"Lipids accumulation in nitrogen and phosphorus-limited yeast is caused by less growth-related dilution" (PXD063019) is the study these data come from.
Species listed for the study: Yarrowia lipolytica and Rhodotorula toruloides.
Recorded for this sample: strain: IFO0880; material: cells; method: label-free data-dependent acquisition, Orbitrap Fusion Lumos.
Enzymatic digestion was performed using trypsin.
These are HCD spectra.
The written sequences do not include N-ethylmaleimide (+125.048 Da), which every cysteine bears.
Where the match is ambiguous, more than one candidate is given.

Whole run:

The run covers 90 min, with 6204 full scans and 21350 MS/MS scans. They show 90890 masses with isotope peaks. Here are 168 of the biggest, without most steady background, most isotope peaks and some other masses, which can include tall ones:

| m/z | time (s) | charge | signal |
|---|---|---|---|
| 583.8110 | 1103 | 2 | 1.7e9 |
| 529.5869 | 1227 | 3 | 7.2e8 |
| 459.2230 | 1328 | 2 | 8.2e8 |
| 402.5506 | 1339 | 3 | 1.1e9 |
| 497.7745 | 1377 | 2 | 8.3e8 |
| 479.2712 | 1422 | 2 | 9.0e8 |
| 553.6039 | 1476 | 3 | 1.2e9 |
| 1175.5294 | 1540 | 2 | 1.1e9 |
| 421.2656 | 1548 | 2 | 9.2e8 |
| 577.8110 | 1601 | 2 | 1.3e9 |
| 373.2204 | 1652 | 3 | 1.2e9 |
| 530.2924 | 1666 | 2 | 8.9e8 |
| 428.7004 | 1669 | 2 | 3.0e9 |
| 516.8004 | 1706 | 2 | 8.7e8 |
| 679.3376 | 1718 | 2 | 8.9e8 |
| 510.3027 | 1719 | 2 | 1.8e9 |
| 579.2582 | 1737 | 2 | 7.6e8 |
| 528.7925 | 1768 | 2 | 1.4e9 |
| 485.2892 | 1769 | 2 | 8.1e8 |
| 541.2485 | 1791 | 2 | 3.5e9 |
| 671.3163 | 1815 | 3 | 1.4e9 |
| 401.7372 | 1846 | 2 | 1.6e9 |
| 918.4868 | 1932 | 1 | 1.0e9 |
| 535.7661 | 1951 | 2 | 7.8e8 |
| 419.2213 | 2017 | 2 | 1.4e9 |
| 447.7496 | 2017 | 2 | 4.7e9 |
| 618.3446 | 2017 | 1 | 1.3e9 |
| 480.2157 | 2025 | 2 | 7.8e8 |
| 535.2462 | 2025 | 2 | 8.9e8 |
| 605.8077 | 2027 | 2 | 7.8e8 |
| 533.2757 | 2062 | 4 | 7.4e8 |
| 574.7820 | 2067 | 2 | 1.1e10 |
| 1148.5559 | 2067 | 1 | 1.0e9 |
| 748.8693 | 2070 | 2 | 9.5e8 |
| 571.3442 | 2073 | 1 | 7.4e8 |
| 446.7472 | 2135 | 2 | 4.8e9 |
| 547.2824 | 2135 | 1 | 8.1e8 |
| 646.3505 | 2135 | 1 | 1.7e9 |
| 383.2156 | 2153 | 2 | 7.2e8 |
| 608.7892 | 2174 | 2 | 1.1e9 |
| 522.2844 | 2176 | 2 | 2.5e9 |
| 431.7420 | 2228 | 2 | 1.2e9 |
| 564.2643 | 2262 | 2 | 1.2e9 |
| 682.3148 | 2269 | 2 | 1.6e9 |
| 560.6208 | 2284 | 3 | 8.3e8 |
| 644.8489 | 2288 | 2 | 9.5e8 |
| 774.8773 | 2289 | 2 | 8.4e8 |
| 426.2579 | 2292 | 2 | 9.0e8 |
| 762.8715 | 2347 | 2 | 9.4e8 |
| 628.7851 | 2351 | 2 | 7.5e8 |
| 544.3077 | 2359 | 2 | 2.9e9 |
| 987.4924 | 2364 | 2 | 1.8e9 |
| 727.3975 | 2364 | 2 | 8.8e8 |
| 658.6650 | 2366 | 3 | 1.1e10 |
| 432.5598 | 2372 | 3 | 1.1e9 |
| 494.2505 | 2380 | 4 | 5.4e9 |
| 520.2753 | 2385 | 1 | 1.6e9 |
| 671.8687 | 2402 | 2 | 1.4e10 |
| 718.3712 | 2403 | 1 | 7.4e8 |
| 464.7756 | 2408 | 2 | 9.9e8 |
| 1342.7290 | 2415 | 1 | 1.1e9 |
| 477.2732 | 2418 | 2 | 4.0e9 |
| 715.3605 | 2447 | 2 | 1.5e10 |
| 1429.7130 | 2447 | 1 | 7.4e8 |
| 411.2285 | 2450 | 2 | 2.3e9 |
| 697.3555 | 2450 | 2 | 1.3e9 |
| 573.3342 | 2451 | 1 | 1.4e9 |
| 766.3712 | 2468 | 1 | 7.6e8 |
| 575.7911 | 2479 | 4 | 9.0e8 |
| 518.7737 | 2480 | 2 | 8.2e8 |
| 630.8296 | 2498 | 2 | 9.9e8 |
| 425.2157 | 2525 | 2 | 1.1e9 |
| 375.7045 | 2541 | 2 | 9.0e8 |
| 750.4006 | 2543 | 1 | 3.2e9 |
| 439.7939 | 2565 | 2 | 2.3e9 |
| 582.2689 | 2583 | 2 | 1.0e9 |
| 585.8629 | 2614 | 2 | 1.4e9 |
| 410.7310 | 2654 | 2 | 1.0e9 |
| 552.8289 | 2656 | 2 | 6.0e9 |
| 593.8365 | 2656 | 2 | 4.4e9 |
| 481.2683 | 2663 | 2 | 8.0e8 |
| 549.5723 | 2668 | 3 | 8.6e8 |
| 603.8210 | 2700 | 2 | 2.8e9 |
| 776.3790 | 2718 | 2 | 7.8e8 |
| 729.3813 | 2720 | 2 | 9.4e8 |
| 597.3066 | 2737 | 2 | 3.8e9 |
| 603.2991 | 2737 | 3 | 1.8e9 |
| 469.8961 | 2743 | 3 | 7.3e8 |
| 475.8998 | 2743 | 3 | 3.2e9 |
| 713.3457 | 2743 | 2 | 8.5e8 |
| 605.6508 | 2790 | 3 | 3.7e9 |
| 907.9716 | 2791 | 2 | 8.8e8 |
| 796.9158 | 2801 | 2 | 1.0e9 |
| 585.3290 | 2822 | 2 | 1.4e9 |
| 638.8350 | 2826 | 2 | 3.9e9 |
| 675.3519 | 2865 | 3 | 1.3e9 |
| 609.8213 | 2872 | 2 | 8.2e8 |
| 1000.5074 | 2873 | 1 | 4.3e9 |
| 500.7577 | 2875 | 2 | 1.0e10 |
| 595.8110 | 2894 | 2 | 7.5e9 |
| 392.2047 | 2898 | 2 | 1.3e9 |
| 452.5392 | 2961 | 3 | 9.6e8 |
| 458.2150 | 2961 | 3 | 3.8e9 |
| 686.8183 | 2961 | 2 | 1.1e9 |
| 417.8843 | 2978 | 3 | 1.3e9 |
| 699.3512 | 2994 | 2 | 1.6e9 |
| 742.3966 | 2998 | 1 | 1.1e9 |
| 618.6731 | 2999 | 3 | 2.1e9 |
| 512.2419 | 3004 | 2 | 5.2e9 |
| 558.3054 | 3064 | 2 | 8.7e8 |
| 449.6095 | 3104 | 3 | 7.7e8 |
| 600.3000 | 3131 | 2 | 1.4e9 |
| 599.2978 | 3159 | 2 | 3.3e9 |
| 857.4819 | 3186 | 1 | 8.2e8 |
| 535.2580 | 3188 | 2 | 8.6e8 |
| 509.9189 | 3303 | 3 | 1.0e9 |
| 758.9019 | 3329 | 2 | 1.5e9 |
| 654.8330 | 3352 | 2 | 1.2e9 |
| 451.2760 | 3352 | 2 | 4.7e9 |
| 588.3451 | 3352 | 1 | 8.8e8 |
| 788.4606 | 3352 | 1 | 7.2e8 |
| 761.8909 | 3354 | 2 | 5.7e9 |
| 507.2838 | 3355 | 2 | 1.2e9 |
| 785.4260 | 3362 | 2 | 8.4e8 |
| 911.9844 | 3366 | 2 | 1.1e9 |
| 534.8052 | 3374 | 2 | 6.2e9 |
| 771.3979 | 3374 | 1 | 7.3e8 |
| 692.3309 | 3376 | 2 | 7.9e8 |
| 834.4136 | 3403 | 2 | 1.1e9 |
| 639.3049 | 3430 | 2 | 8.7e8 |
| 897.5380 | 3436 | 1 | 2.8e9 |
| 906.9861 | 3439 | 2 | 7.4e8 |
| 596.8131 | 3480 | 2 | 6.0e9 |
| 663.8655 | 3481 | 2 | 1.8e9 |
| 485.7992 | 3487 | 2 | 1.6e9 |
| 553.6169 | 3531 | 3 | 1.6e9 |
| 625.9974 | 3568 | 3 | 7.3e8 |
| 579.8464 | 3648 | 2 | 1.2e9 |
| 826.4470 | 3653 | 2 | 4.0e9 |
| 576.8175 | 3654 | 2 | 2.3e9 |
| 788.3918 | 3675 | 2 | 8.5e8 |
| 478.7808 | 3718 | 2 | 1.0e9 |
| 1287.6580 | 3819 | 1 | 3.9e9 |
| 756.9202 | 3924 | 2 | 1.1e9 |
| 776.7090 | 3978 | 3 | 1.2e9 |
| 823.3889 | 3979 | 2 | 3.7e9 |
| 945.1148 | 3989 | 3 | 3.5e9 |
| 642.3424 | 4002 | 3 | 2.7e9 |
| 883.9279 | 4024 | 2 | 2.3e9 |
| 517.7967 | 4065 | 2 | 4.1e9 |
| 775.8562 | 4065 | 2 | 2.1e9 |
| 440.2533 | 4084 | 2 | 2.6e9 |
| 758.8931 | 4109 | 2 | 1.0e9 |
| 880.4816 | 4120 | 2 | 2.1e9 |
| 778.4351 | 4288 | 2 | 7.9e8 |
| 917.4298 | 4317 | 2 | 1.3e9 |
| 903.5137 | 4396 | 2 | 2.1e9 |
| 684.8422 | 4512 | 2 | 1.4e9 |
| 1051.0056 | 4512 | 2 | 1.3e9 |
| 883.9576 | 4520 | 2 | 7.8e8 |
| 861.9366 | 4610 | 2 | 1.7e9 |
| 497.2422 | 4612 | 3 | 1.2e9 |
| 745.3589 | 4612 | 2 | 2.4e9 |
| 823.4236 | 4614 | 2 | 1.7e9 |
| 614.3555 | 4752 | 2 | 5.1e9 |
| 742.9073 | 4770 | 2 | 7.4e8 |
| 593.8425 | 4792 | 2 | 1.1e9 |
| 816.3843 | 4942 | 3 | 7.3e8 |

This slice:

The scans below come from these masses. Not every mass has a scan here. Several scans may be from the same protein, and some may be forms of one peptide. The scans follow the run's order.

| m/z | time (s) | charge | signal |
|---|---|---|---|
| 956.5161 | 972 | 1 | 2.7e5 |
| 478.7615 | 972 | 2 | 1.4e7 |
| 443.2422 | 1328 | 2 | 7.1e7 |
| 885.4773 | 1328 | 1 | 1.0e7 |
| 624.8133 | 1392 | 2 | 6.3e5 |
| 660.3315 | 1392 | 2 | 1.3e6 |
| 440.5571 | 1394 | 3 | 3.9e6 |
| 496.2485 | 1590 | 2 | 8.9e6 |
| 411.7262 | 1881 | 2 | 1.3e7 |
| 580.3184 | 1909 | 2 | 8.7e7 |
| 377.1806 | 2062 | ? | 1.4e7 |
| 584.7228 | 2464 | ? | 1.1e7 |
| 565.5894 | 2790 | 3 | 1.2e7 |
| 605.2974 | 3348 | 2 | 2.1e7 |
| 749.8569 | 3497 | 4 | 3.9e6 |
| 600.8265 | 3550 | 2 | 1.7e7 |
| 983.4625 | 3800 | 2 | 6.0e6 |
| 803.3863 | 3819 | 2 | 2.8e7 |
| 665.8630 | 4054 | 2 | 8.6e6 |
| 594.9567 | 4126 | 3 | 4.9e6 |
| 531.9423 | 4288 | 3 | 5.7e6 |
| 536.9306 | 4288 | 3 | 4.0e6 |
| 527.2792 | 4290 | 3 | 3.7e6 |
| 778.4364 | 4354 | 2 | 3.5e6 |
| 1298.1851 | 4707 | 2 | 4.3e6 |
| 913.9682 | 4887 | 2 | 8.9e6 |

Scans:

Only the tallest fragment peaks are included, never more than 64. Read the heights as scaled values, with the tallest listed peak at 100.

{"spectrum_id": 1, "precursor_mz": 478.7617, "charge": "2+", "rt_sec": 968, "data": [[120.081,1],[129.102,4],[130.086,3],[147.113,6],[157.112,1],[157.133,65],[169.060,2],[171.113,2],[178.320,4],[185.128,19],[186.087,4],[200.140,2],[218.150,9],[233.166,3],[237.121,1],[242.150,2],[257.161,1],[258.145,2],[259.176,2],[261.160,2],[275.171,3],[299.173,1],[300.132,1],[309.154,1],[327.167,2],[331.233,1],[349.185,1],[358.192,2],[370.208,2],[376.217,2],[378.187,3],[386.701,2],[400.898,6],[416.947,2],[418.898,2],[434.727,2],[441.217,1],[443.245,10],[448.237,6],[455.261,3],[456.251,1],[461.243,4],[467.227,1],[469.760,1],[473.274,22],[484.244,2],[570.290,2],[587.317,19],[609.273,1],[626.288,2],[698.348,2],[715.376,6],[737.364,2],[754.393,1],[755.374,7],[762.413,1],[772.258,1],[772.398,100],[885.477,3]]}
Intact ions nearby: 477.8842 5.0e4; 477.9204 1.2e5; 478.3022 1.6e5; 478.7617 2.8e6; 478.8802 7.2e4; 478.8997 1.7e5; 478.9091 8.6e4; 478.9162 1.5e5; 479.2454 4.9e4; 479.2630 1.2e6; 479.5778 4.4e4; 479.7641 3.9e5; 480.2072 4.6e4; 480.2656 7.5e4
Peptide candidates:
1. ALGQNPTQK: 0.99
Source protein: Myosin regulatory light chain cdc4 (Rt10032_c06g2995, A0A511KF24)
Ion assignments:
772.398  y7
157.133  a2
473.274  y4
185.128  b2
587.317  y5
443.245  y8^2
755.374  y7-NH3
715.376  y6
147.113  y1
186.087  int GQ
129.102  y1-H2O
885.477  y8
455.261  y4-H2O
378.187  y7-NH3^2
275.171  y2
130.086  y1-NH3
242.150  b3
358.192  y6^2
698.348  y6-NH3
258.145  y2-NH3
386.701  y7^2
376.217  y3
570.290  y5-NH3
327.167  int PTQ
370.208  b4
484.244  b5
434.727  y8-NH3^2
171.113  int LG
754.393  y7-H2O
467.227  b5-NH3
257.161  y2-H2O
456.251  y4-NH3
300.132  int GQN
309.154  int PTQ-H2O
469.760  prec-H2O^2
349.185  y6-H2O^2
299.173  int LGQ

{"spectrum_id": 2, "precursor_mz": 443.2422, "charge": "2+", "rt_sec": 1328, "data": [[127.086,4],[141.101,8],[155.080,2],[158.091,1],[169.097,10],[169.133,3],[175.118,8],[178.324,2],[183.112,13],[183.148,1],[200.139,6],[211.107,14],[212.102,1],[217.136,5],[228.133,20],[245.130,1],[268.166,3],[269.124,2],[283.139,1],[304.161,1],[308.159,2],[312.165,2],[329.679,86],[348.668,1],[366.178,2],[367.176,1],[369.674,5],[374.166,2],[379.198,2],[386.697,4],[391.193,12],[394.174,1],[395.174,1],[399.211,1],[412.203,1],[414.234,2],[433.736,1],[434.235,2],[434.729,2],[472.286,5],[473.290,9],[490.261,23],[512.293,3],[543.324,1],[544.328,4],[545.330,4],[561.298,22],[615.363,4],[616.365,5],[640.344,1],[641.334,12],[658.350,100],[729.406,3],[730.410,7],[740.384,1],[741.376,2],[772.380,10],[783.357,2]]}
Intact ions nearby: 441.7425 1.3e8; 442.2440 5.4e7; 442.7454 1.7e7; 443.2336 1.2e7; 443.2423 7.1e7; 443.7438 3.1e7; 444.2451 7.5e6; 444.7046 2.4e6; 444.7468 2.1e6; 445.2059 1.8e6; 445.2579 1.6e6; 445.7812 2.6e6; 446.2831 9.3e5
Peptide candidates:
1. LNPAVSER: 0.99
Source protein: DNA-directed RNA polymerase (FGENESH: predicted gene_13.228, A0A0K3CPA8)
Ion assignments:
658.350  y6
329.679  y6^2
490.261  y4
561.298  y5
228.133  b2
211.107  b2-NH3
391.193  y3
169.097  int PA
175.118  y1
141.101  int PA-CO
200.139  a2
386.697  y7^2
268.166  int PAV
434.235  prec-H2O^2
379.198  b4-NH3
434.729  prec-NH3^2
308.159  b3-NH3
374.166  y3-NH3
212.102  int NP
640.344  y6-H2O
158.091  y1-NH3
283.139  int NPA
304.161  y2

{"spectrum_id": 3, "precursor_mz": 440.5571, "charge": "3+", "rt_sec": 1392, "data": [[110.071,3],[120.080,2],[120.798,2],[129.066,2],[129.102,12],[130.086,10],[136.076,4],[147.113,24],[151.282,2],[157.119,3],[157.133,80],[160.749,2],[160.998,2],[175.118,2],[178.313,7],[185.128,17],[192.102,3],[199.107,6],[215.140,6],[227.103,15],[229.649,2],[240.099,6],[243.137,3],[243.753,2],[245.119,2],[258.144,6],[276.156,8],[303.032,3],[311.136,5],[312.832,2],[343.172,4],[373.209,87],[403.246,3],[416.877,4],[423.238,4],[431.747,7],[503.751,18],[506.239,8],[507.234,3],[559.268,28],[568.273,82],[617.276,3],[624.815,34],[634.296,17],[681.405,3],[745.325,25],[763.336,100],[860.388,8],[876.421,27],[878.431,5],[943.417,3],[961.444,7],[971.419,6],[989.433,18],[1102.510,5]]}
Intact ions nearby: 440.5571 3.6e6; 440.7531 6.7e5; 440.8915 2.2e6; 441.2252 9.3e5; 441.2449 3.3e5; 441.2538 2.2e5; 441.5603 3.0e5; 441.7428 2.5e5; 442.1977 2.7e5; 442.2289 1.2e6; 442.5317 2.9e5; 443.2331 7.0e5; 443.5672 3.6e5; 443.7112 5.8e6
Peptide candidates:
1. ALEQYRADPEK: 0.99
Source protein: BY PROTMAP: gi|472582581|gb|EMS20259.1| pentatricopeptide repeat protein [Rhodosporidium toruloides NP11] (FGENESH: predicted gene_5.372, A0A0K3CIC4)
Ion assignments:
373.209  y3
568.273  y9^2
157.133  a2
624.815  y10^2
559.268  y5
147.113  y1
503.751  y8^2
185.128  b2
227.103  int PE
129.102  y1-H2O
130.086  y1-NH3
506.239  int YRAD
276.156  y2
258.144  y2-H2O
199.107  int PE-CO
878.431  y7
136.076  imm Y
416.877  y10^3
343.172  int RAD

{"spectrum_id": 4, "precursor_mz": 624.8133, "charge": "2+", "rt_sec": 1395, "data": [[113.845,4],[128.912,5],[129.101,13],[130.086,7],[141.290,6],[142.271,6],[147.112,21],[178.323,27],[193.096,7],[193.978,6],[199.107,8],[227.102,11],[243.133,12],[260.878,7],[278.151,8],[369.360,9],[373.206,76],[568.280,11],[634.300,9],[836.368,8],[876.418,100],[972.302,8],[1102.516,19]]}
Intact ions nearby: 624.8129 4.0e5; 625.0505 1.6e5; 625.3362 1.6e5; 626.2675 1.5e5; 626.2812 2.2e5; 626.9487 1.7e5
Peptide candidates:
1. LEQYRADPEK: 0.80
2. other: 0.20
Source protein: BY PROTMAP: gi|472582581|gb|EMS20259.1| pentatricopeptide repeat protein [Rhodosporidium toruloides NP11] (FGENESH: predicted gene_5.372, A0A0K3CIC4), if the peptide is right
Ion assignments:
876.418  b7
373.206  y3
147.112  y1
1102.516  b9
129.101  y1-H2O
243.133  b2
227.102  int PE
199.107  int PE-CO
130.086  y1-NH3

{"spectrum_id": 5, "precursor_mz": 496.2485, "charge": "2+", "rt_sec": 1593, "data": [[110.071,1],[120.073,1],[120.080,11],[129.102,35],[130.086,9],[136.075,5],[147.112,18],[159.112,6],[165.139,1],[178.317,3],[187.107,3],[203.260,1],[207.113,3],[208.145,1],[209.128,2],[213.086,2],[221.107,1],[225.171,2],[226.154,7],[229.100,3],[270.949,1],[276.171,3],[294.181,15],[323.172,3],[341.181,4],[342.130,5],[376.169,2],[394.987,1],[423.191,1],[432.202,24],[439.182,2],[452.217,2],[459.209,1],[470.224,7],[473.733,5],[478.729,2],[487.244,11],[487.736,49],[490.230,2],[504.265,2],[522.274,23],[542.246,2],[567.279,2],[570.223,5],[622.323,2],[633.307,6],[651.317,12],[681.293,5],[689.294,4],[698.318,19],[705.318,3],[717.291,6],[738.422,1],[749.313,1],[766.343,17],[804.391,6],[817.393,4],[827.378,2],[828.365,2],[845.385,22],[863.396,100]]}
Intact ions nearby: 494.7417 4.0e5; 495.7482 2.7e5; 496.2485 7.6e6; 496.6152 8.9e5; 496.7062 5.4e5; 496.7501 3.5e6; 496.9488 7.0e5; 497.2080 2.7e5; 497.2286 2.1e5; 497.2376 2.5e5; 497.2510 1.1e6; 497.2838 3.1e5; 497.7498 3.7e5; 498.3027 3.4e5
Peptide candidates:
1. KPDEPMFK: 0.99
Source protein: BY PROTMAP: gi|472585471|gb|EMS23025.1| acetyltransferase GNAT family [Rhodosporidium toruloides NP11] gi|647399415|emb|CDR44166.1| RHTO0S09e00760g1_1 [Rhodosporidium toruloides] (FGENESH: predicted gene_11.304, A0A0K3CMN7)
Ion assignments:
863.396  y7
487.736  prec-NH3^2
129.102  y1-H2O
432.202  y7^2
522.274  y4
845.385  b7
698.318  b6
147.112  y1
766.343  y6
294.181  y2
651.317  y5
487.244  prec-H2O^2
120.080  imm F
130.086  y1-NH3
470.224  b4
226.154  b2
633.307  y5-H2O
717.291  int PDEPMF
342.130  int PDE
570.223  int PDEPM
681.293  b6-NH3
817.393  a7
341.181  b3
323.172  b3-H2O
276.171  y2-H2O
229.100  int PM
567.279  b5
504.265  y4-H2O
827.378  b7-H2O
452.217  b4-H2O
439.182  int PDEP
209.128  b2-NH3
828.365  b7-NH3
213.086  int PD
376.169  int PMF
749.313  y6-NH3
208.145  b2-H2O

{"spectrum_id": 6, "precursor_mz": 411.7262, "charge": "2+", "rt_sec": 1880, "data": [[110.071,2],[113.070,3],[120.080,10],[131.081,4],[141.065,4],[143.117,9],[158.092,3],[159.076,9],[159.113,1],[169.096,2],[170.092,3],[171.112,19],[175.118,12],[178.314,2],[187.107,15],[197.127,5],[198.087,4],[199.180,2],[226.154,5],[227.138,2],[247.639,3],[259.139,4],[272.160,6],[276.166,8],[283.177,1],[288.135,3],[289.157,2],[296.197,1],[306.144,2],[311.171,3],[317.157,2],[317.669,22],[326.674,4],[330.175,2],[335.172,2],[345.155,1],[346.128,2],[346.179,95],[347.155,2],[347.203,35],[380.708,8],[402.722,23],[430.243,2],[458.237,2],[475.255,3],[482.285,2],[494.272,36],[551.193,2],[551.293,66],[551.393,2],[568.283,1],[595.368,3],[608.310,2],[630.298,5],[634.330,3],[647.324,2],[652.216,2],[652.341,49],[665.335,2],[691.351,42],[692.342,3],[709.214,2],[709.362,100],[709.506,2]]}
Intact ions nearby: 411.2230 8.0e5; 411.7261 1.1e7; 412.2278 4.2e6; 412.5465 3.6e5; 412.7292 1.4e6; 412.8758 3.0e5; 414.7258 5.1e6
Peptide candidates:
1. LGTGFATR: 0.99
Source protein: WHIM1 domain-containing protein (FGENESH: predicted gene_5.581, A0A0K3CF73)
Ion assignments:
709.362  y7
346.179  y7-H2O^2
551.293  y5
652.341  y6
691.351  y7-H2O
494.272  y4
347.203  y3
402.722  prec-H2O^2
317.669  y6-H2O^2
171.112  b2
175.118  y1
120.080  imm F
143.117  a2
159.076  int GT
276.166  y2
272.160  b3
131.081  int GT-CO
141.065  int GT-H2O
259.139  y2-NH3
326.674  y6^2
288.135  int TGF-H2O
247.639  y4^2
311.171  b4-H2O
158.092  y1-NH3
634.330  y6-H2O
330.175  y3-NH3
306.144  int TGF
458.237  b5-H2O

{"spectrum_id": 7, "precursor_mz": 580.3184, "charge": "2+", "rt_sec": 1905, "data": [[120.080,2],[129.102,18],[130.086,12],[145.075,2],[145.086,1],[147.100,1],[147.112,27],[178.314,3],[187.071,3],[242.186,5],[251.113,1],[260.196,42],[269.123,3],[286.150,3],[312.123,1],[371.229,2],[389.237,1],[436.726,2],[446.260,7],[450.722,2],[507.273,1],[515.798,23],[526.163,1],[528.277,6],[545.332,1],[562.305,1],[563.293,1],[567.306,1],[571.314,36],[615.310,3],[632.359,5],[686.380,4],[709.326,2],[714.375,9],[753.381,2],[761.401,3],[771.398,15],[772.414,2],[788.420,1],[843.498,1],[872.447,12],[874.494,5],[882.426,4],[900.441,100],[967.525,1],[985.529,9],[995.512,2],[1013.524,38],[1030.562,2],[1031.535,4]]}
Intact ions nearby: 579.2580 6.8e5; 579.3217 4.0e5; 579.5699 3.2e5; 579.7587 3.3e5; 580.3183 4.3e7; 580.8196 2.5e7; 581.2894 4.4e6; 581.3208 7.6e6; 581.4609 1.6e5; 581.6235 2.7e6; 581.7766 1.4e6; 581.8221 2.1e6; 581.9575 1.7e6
Peptide candidates:
1. ERIESVGELK: 0.99
Source protein: ATP synthase subunit 4 (FGENESH: predicted gene_6.276, A0A0K3CEX5)
Ion assignments:
900.441  b8
260.196  y2
1013.524  b9
571.314  prec-H2O^2
147.112  y1
515.798  y9^2
129.102  y1-H2O
771.398  b7
872.447  a8
130.086  y1-NH3
985.529  a9
714.375  b6
446.260  y4
528.277  b4
632.359  y6
242.186  y2-H2O
874.494  y8
686.380  a6
882.426  b8-H2O
615.310  b5
286.150  b2
269.123  b2-NH3
187.071  int GE
761.401  y7
371.229  y3-H2O
995.512  b9-H2O
450.722  b8^2
753.381  b7-H2O
389.237  y3
545.332  y5
507.273  b9^2

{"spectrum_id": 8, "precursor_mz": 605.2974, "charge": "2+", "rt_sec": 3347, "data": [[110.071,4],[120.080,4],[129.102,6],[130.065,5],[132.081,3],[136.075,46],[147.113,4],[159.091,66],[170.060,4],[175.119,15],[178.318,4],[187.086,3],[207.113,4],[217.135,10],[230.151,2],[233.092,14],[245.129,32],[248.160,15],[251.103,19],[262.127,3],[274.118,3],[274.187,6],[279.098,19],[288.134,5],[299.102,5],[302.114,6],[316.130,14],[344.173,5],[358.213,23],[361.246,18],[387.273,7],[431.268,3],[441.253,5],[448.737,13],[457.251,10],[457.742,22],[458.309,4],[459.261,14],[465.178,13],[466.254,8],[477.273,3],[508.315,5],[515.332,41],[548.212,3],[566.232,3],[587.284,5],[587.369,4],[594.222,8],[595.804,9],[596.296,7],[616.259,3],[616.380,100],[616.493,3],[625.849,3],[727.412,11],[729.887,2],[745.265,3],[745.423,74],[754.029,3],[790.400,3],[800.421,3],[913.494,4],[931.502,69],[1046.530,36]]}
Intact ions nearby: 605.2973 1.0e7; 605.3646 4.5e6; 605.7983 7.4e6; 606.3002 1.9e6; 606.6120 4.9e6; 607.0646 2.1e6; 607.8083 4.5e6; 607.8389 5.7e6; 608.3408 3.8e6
Peptide candidates: no confident match

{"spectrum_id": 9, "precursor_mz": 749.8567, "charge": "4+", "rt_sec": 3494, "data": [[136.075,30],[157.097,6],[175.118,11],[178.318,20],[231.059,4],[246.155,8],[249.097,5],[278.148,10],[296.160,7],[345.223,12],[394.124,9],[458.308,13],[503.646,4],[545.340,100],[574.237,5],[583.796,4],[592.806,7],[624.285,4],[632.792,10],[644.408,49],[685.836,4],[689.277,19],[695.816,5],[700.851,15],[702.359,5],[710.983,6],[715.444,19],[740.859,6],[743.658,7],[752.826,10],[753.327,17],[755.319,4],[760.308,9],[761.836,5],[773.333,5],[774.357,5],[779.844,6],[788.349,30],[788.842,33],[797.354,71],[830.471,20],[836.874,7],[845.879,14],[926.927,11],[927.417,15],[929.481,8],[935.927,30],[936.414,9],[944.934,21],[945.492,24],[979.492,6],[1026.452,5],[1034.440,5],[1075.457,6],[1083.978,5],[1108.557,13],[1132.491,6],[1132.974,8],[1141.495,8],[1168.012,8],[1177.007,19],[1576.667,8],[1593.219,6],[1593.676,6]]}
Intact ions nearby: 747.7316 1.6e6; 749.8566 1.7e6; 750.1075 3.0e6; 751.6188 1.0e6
Peptide candidates:
1. QHGYQQLSQAEHDAPPTYDDAVSLVAR: 0.99
Source protein: PLAC8 family-domain containing protein (FGENESH: predicted gene_8.209, A0A0K3CHS1)
Ion assignments:
545.340  y5
797.354  b14^2
644.408  y6
788.842  b14-NH3^2
136.075  imm Y
935.927  b17-H2O^2
788.349  b14-H2O^2
945.492  y9
944.934  b17^2
830.471  y8
689.277  int PPTYDD
1177.007  b21^2
715.444  y7
753.327  b13-NH3^2
845.879  b15^2
1108.557  y10
458.308  y4
345.223  y3
175.118  y1
752.826  b13-H2O^2
278.148  int PPT-H2O
394.124  int YDD
936.414  b17-NH3^2
1141.495  b20^2
1576.667  b14-NH3
1168.012  b21-H2O^2
1132.974  b20-NH3^2
246.155  y2
836.874  b15-H2O^2
296.160  int PPT
1132.491  b20-H2O^2
1075.457  b19-NH3^2
1083.978  b19^2
761.836  b13^2
249.097  b2-NH3
1026.452  b18^2
702.359  y13^2
231.059  int DD

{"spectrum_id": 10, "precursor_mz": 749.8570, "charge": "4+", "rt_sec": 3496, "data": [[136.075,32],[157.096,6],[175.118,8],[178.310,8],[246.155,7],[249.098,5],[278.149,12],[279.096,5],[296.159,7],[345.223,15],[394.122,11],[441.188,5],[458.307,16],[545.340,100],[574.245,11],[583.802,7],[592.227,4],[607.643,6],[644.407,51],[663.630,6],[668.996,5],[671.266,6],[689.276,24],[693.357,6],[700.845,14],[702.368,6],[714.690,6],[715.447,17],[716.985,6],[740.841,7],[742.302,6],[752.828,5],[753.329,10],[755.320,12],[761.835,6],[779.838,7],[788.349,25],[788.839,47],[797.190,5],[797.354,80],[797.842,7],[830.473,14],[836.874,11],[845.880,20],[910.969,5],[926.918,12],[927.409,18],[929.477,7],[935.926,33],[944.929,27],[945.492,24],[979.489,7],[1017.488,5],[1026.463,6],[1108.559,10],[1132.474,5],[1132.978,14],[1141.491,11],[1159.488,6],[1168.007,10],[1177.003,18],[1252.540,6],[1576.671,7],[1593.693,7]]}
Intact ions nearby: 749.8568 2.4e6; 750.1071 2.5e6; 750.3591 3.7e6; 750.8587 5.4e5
Same precursor as scan 9 and at about the same time. The peaks in common include that scan's y3, y4, y5, y6, y7, y8, y9 and y10.
Peptide candidates:
1. QHGYQQLSQAEHDAPPTYDDAVSLVAR: 0.99
Source protein: PLAC8 family-domain containing protein (FGENESH: predicted gene_8.209, A0A0K3CHS1)
Ion assignments:
545.340  y5
797.354  b14^2
644.407  y6
788.839  b14-NH3^2
935.926  b17-H2O^2
136.075  imm Y
944.929  b17^2
788.349  b14-H2O^2
689.276  int PPTYDD
945.492  y9
845.880  b15^2
1177.003  b21^2
715.447  y7
458.307  y4
345.223  y3
1132.978  b20-NH3^2
830.473  y8
278.149  int PPT-H2O
394.122  int YDD
574.245  int PPTYD
836.874  b15-H2O^2
1141.491  b20^2
1108.559  y10
753.329  b13-NH3^2
1168.007  b21-H2O^2
175.118  y1
1593.693  b14
1576.671  b14-NH3
296.159  int PPT
246.155  y2
1026.463  b18^2
761.835  b13^2
693.357  y13-H2O^2
249.098  b2-NH3
1132.474  b20-H2O^2
752.828  b13-H2O^2
279.096  int YD
592.227  int PTYDD

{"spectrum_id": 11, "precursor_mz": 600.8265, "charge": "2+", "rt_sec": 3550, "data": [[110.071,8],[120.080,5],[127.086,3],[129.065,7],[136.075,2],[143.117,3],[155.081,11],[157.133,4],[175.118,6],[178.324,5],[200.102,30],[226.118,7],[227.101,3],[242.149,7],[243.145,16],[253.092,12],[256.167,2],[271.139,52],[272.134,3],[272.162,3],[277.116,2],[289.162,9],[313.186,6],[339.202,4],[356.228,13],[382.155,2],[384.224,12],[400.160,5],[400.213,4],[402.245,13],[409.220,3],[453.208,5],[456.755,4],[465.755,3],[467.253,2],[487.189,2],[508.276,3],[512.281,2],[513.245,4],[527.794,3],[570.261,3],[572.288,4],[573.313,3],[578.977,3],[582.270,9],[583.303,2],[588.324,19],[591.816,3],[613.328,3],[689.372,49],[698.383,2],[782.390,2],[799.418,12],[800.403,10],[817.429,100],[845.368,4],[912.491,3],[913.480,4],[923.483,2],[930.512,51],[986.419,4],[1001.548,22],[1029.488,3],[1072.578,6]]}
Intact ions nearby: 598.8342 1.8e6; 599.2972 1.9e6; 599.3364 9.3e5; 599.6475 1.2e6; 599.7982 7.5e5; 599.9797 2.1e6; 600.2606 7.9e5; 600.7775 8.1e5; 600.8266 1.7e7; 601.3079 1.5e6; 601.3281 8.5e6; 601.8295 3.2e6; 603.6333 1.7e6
Peptide candidates:
1. GAAAIQTWLNR: 0.99
Source protein: DNA-directed RNA polymerase (FGENESH: predicted gene_13.228, A0A0K3CPA8)
Ion assignments:
817.429  y6
271.139  b4
930.512  y7
689.372  y5
200.102  b3
1001.548  y8
588.324  y4
243.145  a4
356.228  a5
402.245  y3
384.224  b5
800.403  y6-NH3
289.162  y2
129.065  b2
242.149  int IQ
175.118  y1
1072.578  y9
313.186  int AIQ
456.755  y7-H2O^2
913.480  y7-NH3
400.213  y6-H2O^2
912.491  b9
527.794  y9-H2O^2
409.220  y6^2
591.816  prec-H2O^2
272.134  y2-NH3
613.328  b7
512.281  b6
256.167  int AAI

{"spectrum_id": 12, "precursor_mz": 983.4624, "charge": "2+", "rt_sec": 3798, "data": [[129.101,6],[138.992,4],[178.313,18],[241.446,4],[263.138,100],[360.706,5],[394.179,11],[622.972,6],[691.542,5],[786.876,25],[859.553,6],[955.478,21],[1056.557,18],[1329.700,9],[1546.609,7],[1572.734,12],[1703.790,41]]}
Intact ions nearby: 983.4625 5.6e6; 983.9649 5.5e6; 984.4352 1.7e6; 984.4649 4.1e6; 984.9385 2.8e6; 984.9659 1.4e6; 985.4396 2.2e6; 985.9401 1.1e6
Peptide candidates:
1. KPSGLGQSSTLGSENEMPF: 0.60
2. other: 0.40
Source protein: RHTO0S05e10858g1_1 (RHTO0S_05e10858g, A0A061B095), if the peptide is right
Ion assignments:
263.138  y2
1703.790  b17
786.876  b16^2
1056.557  b11
1572.734  b16
394.179  y3

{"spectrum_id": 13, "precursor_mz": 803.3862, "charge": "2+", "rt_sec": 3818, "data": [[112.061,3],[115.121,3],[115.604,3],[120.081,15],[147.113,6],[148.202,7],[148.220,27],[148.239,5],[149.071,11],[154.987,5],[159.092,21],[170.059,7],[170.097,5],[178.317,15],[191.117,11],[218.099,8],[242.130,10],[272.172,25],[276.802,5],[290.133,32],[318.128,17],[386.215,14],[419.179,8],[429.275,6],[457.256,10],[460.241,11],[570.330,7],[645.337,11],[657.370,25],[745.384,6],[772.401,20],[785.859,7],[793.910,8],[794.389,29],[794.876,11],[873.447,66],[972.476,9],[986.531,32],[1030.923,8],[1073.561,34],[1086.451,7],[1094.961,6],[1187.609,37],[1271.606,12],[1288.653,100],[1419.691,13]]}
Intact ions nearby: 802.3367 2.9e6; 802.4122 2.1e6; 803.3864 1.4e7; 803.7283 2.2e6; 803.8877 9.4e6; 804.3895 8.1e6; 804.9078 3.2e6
Peptide candidates:
1. WMTNSLTDSLANPR: 0.99
Source protein: BY PROTMAP: gi|472585471|gb|EMS23025.1| acetyltransferase GNAT family [Rhodosporidium toruloides NP11] gi|647399415|emb|CDR44166.1| RHTO0S09e00760g1_1 [Rhodosporidium toruloides] (FGENESH: predicted gene_11.304, A0A0K3CMN7)
Ion assignments:
1288.653  y12
873.447  y8
1187.609  y11
1073.561  y10
290.133  a2
986.531  y9
794.389  prec-H2O^2
272.172  y2
657.370  y6
159.092  imm W
772.401  y7
318.128  b2
386.215  y3
1419.691  y13
794.876  prec-NH3^2
457.256  y4
419.179  b3
570.330  y5

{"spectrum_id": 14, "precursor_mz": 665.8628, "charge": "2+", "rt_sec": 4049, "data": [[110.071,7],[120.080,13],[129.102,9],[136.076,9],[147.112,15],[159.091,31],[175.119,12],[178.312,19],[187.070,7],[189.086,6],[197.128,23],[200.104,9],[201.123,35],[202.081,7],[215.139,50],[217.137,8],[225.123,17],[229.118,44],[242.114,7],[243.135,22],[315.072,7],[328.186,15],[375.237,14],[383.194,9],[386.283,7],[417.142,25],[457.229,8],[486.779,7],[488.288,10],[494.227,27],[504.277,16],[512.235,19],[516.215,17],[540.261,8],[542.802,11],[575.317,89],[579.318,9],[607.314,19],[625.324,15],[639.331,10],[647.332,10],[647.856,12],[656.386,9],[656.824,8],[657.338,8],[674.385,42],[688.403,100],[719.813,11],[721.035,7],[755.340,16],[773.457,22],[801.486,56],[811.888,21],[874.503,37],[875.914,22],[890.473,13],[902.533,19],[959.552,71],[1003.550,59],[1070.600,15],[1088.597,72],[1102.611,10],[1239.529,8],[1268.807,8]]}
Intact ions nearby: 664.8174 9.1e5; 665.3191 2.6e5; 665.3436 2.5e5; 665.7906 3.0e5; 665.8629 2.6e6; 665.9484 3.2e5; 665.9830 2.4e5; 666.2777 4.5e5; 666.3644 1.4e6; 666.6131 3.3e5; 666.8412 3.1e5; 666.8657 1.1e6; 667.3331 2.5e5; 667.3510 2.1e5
Peptide candidates:
1. DLVETVVSNVQK: 0.99
Source protein: ATP synthase subunit 4 (FGENESH: predicted gene_6.276, A0A0K3CEX5)
Ion assignments:
575.317  y5
1003.550  y9
229.118  b2
674.385  y6
874.503  y8
201.123  a2
773.457  y7
328.186  b3
147.112  y1
542.802  y10-H2O^2
639.331  b6-H2O
1102.611  y10
488.288  y4
129.102  y1-H2O
540.261  b5-H2O
457.229  b4
657.338  b6
Probable co-eluting peptide: ELEGTILAESLR, 2+, precursor 665.86. Ions: y1 175.119, b2 243.135, y3 375.237, y4 504.277, y6 688.403, y7 801.486, y8 902.533, y9 959.552, y10 1088.597

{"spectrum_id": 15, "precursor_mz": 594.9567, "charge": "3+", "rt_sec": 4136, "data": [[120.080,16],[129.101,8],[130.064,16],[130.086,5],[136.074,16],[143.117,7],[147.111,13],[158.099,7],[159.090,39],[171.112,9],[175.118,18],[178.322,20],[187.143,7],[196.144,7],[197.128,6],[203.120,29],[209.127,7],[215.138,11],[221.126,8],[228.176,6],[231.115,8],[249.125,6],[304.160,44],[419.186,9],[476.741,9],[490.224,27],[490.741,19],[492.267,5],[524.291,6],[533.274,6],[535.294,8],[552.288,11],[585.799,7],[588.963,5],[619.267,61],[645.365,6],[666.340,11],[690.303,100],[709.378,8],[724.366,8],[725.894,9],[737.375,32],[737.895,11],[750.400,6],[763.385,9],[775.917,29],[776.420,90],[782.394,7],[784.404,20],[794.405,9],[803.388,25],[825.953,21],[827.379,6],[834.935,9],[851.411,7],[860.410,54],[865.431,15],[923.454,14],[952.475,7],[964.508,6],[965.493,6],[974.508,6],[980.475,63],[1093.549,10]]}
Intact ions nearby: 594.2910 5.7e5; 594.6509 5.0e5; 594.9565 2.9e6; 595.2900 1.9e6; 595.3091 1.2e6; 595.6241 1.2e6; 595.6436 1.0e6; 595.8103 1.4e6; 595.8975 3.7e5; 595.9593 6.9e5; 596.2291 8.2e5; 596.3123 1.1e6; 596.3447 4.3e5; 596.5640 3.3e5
Peptide candidates:
1. GVGHALMAWGLAEADER: 0.99
Source protein: BY PROTMAP: gi|472585471|gb|EMS23025.1| acetyltransferase GNAT family [Rhodosporidium toruloides NP11] gi|647399415|emb|CDR44166.1| RHTO0S09e00760g1_1 [Rhodosporidium toruloides] (FGENESH: predicted gene_11.304, A0A0K3CMN7)
Ion assignments:
690.303  y6
980.475  b10
619.267  y5
860.410  y8
304.160  y2
159.090  imm W
737.375  b8
490.224  y4
803.388  y7
490.741  b10^2
175.118  y1
923.454  b9
666.340  b7
1093.549  b11
419.186  y3
171.112  int GL
129.101  a2
709.378  a8
535.294  b6
952.475  a10
143.117  int GL-CO

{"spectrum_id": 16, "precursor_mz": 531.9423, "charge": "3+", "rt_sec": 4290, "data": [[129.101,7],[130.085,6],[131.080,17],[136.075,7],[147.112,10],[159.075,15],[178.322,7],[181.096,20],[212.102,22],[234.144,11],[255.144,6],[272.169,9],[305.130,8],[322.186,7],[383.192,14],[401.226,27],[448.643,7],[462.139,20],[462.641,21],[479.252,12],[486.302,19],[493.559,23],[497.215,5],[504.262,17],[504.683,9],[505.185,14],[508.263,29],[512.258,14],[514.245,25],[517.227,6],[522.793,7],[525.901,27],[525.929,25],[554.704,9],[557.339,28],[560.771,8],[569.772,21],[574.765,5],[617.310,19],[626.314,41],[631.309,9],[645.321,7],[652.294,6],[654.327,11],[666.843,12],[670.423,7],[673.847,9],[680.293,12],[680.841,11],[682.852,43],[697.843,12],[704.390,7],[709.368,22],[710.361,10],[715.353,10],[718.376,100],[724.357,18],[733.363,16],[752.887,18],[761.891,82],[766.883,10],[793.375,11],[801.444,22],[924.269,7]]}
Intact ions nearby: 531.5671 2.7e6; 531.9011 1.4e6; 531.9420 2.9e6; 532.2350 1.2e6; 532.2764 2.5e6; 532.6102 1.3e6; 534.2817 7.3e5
Peptide candidates:
1. ASALIDALPGNSLVSK and a calcium ion in place of two protons (+37.947 Da), position not fixed by the fragments: 0.90
Source protein: ATP synthase subunit 4 (FGENESH: predicted gene_6.276, A0A0K3CEX5)
Ion assignments:
718.376  y14^2
761.891  y15^2
682.852  y13^2
626.314  y12^2
508.263  y15^3
401.226  y8^2
801.444  y8
212.102  b3-H2O
709.368  y14-H2O^2
569.772  y11^2
617.310  y12-H2O^2
752.887  y15-H2O^2
131.080  a2
159.075  b2
479.252  y14^3
680.293  b7
234.144  y2
793.375  b8
147.112  y1
673.847  y13-H2O^2
560.771  y11-H2O^2
129.101  y1-H2O
704.390  y7
652.294  a7
130.085  y1-NH3

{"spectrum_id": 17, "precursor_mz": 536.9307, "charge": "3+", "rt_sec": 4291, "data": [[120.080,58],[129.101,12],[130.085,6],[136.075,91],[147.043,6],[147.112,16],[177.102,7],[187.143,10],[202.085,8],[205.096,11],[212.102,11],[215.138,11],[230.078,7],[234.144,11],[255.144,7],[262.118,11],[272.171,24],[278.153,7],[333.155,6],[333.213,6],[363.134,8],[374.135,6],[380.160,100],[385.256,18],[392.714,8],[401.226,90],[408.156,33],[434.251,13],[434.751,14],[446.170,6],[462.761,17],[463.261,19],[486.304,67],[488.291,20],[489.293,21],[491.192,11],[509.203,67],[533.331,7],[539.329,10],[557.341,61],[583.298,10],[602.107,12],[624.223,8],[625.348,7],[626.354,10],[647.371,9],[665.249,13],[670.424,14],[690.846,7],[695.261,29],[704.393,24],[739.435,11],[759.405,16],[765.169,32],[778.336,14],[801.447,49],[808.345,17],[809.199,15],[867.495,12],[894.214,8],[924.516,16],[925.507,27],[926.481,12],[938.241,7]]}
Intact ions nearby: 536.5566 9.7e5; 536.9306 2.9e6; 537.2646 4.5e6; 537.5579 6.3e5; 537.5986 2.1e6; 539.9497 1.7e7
Compared with scan 16, this peptide measures about 14.97 Da heavier. Shared peaks include scan 16's y1, y2, y7, y8 and y8^2. Shifted by that mass: that scan's b7 to 695.261, b8 to 808.345.
Peptide candidates:
1. ASALIDALPGNSLVSK plus an iron(III) ion in place of three protons (+52.911 Da), site not determined: 0.90
Source protein: ATP synthase subunit 4 (FGENESH: predicted gene_6.276, A0A0K3CEX5)
Ion assignments:
401.226  y8^2
801.447  y8
695.261  b7
704.393  y7
808.345  b8
147.112  y1
129.101  y1-H2O
212.102  b3-H2O
234.144  y2
215.138  y4-NH3^2
647.371  y6
624.223  b6
392.714  y8-NH3^2
533.331  y5
130.085  y1-NH3
333.213  y3

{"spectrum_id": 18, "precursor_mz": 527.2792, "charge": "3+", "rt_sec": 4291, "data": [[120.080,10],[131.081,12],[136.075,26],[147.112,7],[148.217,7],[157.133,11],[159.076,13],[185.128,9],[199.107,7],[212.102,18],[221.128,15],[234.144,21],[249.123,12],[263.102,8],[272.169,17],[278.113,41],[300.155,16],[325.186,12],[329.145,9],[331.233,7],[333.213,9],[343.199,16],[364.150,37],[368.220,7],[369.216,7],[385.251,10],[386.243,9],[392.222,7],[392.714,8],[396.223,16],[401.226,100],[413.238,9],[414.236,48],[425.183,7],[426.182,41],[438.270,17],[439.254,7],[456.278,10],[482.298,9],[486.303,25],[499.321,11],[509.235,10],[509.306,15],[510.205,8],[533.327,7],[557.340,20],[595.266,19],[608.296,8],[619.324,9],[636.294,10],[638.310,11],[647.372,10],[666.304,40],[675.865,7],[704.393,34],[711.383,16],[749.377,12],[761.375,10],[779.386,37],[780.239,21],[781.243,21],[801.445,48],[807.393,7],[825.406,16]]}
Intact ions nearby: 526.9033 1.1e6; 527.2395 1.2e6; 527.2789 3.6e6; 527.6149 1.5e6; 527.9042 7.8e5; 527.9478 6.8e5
Compared with scan 16, this peptide measures about 13.99 Da lighter. The peaks in common include scan 16's b2, y1, y2, y7, y8 and y8^2. Moved by the same mass, divided by the ion's charge: scan 16's b7 to 666.304, b8 to 779.386, y12^2 to 619.324, y13^2 to 675.865, y14^2 to 711.383.
Peptide candidates:
1. ASALIDALPGNSLVSK with an aluminium ion in place of three protons (+23.958 Da) (unlocalised): 0.90
Source protein: ATP synthase subunit 4 (FGENESH: predicted gene_6.276, A0A0K3CEX5)
Ion assignments:
401.226  y8^2
801.445  y8
414.236  int NSLV
666.304  b7
779.386  b8
704.393  y7
234.144  y2
595.266  b6
212.102  b3-H2O
438.270  b5-H2O
343.199  b4
711.383  y14^2
159.076  b2
131.081  a2
325.186  b4-H2O
157.133  int AL-CO
638.310  a7
761.375  b8-H2O
456.278  b5
647.372  y6
333.213  y3
185.128  int AL
619.324  y12^2
392.714  y8-NH3^2
675.865  y13^2
533.327  y5
147.112  y1
392.222  y8-H2O^2

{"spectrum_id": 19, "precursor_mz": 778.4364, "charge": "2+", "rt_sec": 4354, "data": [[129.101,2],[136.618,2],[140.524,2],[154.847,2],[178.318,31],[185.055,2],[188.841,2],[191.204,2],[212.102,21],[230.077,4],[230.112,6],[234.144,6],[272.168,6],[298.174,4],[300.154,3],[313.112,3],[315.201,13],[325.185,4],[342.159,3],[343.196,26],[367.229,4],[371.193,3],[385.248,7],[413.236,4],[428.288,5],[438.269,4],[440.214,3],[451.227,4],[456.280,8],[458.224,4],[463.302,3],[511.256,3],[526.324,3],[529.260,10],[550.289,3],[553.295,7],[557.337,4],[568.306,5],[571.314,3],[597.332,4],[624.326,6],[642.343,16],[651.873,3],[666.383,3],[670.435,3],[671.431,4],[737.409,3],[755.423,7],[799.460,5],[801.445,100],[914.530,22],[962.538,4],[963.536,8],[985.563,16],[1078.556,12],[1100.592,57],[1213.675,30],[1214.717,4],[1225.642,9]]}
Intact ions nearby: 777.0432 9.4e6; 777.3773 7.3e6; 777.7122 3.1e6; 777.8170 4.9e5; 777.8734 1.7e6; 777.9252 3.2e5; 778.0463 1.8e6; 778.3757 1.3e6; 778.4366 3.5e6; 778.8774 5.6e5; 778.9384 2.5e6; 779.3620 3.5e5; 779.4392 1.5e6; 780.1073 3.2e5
Against scan 18, this peptide measures about 23.96 Da lighter. Shared peaks include that scan's b4, b5, y2 and y8. Shifted by that mass: scan 18's b7 to 642.343, b8 to 755.423.
Peptide candidates:
1. ASALIDALPGNSLVSK: 0.90
Source protein: ATP synthase subunit 4 (FGENESH: predicted gene_6.276, A0A0K3CEX5)
Ion assignments:
801.445  y8
1100.592  y11
1213.675  y12
343.196  b4
914.530  y9
212.102  b3-H2O
985.563  y10
642.343  b7
315.201  y3-H2O
456.280  b5
755.423  b8
553.295  b6-H2O
230.112  b3
234.144  y2
568.306  int PGNSLV
428.288  y4-H2O
413.236  int ALID
325.185  b4-H2O
438.269  b5-H2O
737.409  b8-H2O
300.154  int IDA
129.101  y1-H2O

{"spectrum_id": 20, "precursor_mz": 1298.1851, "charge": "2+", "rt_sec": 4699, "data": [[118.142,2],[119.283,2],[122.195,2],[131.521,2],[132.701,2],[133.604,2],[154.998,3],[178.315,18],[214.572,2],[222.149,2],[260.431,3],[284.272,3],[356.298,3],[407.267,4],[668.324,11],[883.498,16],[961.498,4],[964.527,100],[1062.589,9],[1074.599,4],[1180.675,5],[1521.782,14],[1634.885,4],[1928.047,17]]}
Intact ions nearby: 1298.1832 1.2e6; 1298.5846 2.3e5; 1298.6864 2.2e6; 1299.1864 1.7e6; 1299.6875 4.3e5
Peptide candidates:
1. ADAVDPVPPVLPEDTPVPPSSQIVR: 0.90
Source protein: WHIM1 domain-containing protein (FGENESH: predicted gene_5.581, A0A0K3CF73)
Ion assignments:
964.527  y18^2
1928.047  y18
883.498  y8
1521.782  y14
668.324  b7
1062.589  y20^2
1180.675  y11
1634.885  y15
961.498  b10
407.267  int PPVL

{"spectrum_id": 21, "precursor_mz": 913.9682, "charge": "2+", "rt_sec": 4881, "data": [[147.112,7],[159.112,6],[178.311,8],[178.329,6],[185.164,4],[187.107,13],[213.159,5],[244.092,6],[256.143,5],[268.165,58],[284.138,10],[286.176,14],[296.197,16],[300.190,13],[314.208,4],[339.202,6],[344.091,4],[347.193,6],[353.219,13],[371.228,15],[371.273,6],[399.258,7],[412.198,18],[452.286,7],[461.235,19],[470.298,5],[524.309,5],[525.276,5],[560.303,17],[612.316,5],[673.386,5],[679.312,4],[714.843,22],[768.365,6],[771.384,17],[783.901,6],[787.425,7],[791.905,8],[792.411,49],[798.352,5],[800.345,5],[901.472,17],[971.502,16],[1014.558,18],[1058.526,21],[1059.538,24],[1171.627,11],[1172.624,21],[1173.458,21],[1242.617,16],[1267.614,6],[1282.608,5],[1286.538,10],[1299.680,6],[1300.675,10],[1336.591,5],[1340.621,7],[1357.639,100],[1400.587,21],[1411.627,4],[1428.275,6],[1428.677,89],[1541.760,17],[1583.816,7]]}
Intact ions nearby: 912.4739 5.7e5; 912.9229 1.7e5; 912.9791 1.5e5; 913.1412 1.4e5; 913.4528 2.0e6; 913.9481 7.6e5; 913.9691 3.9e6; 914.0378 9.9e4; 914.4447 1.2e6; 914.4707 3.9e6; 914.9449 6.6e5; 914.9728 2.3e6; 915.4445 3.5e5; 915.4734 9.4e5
Peptide candidates:
1. VSVLADCLNNIVNAEK: 0.99
Source protein: RHTO0S06e05842g1_1 (FGENESH: predicted gene_3.416, A0A061AX20)
Ion assignments:
1357.639  y11
1428.677  y12
268.165  b3-H2O
714.843  y12^2
461.235  y4
1014.558  y9
771.384  y13^2
1541.760  y13
901.472  y8
560.303  y5
1242.617  y10
371.228  int SVLA
286.176  b3
300.190  int SVL
187.107  b2
452.286  b5-H2O
1340.621  y11-NH3
399.258  b4
787.425  y7
147.112  y1
159.112  a2
347.193  y3
470.298  b5
673.386  y6
213.159  int VL
344.091  int DC
185.164  int VL-CO
Probable co-eluting peptide: ISLINLDEEYDDLM[Oxidation]K, 2+, precursor 913.94. Ions: b3 314.208, y6 800.345, y9 1173.458, y10 1286.538, y11 1400.587

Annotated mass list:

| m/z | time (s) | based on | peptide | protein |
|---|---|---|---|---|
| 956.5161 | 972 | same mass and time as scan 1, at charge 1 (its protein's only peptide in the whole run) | ALGQNPTQK | Myosin regulatory light chain cdc4 (A0A511KF24) (rests on one peptide) |
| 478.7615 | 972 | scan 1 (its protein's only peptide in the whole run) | ALGQNPTQK | Myosin regulatory light chain cdc4 (A0A511KF24) (rests on one peptide) |
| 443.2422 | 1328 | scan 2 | LNPAVSER | DNA-directed RNA polymerase (A0A0K3CPA8) |
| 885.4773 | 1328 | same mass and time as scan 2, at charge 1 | LNPAVSER | DNA-directed RNA polymerase (A0A0K3CPA8) |
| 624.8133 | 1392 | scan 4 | LEQYRADPEK (uncertain) | BY PROTMAP: gi|472582581|gb|EMS20259.1| pentatricopeptide repeat protein [Rhodosporidium toruloides NP11] (A0A0K3CIC4), if the peptide is right |
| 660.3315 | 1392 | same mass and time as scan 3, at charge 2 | ALEQYRADPEK | BY PROTMAP: gi|472582581|gb|EMS20259.1| pentatricopeptide repeat protein [Rhodosporidium toruloides NP11] (A0A0K3CIC4) |
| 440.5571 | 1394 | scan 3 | ALEQYRADPEK | BY PROTMAP: gi|472582581|gb|EMS20259.1| pentatricopeptide repeat protein [Rhodosporidium toruloides NP11] (A0A0K3CIC4) |
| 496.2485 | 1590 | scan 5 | KPDEPMFK | BY PROTMAP: gi|472585471|gb|EMS23025.1| acetyltransferase GNAT family [Rhodosporidium toruloides NP11] gi|647399415|emb|CDR44166.1| RHTO0S09e00760g1_1 [Rhodosporidium toruloides] (A0A0K3CMN7) |
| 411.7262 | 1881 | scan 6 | LGTGFATR | WHIM1 domain-containing protein (A0A0K3CF73) |
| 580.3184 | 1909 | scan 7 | ERIESVGELK | ATP synthase subunit 4 (A0A0K3CEX5) |
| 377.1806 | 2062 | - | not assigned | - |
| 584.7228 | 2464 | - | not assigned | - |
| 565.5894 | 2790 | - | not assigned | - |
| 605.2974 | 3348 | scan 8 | not assigned | - |
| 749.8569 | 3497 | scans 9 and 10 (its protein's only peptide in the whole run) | QHGYQQLSQAEHDAPPTYDDAVSLVAR | PLAC8 family-domain containing protein (A0A0K3CHS1) (rests on one peptide) |
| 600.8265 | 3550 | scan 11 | GAAAIQTWLNR | DNA-directed RNA polymerase (A0A0K3CPA8) |
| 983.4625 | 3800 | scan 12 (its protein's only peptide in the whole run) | KPSGLGQSSTLGSENEMPF (uncertain) | RHTO0S05e10858g1_1 (A0A061B095), if the peptide is right (rests on one peptide) |
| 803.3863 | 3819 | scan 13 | WMTNSLTDSLANPR | BY PROTMAP: gi|472585471|gb|EMS23025.1| acetyltransferase GNAT family [Rhodosporidium toruloides NP11] gi|647399415|emb|CDR44166.1| RHTO0S09e00760g1_1 [Rhodosporidium toruloides] (A0A0K3CMN7) |
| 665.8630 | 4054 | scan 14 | DLVETVVSNVQK | ATP synthase subunit 4 (A0A0K3CEX5) |
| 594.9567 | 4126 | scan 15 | GVGHALMAWGLAEADER | BY PROTMAP: gi|472585471|gb|EMS23025.1| acetyltransferase GNAT family [Rhodosporidium toruloides NP11] gi|647399415|emb|CDR44166.1| RHTO0S09e00760g1_1 [Rhodosporidium toruloides] (A0A0K3CMN7) |
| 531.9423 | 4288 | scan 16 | ASALIDALPGNSLVSK + a calcium ion in place of two protons (+37.947 Da) (site open) | ATP synthase subunit 4 (A0A0K3CEX5) |
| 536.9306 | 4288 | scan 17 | ASALIDALPGNSLVSK plus an iron(III) ion in place of three protons (+52.911 Da), site not determined | ATP synthase subunit 4 (A0A0K3CEX5) |
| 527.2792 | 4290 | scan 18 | ASALIDALPGNSLVSK with an aluminium ion in place of three protons (+23.958 Da) (unlocalised) | ATP synthase subunit 4 (A0A0K3CEX5) |
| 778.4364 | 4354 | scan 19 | ASALIDALPGNSLVSK | ATP synthase subunit 4 (A0A0K3CEX5) |
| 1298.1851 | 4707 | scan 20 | ADAVDPVPPVLPEDTPVPPSSQIVR | WHIM1 domain-containing protein (A0A0K3CF73) |
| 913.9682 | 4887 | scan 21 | VSVLADCLNNIVNAEK | RHTO0S06e05842g1_1 (A0A061AX20) |

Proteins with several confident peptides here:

- Scans 2 and 11: 2 peptides of DNA-directed RNA polymerase (FGENESH: predicted gene_13.228, A0A0K3CPA8). These scans cover residues 608-615 and 1029-1039 of its 1343 residues.
- Scans 5, 13 and 15: 3 peptides of BY PROTMAP: gi|472585471|gb|EMS23025.1| acetyltransferase GNAT family [Rhodosporidium toruloides NP11] gi|647399415|emb|CDR44166.1| RHTO0S09e00760g1_1 [Rhodosporidium toruloides] (FGENESH: predicted gene_11.304, A0A0K3CMN7). These scans cover residues 57-64, 143-159 and 460-473 of its 623 residues.
- Scans 6 and 20: 2 peptides of WHIM1 domain-containing protein (FGENESH: predicted gene_5.581, A0A0K3CF73). These scans cover residues 125-149 and 414-421 of its 608 residues.
- Scans 7, 14, 16, 17, 18 and 19: 3 peptides of ATP synthase subunit 4 (FGENESH: predicted gene_6.276, A0A0K3CEX5). These scans cover residues 36-51, 126-135 and 199-210 of its 238 residues.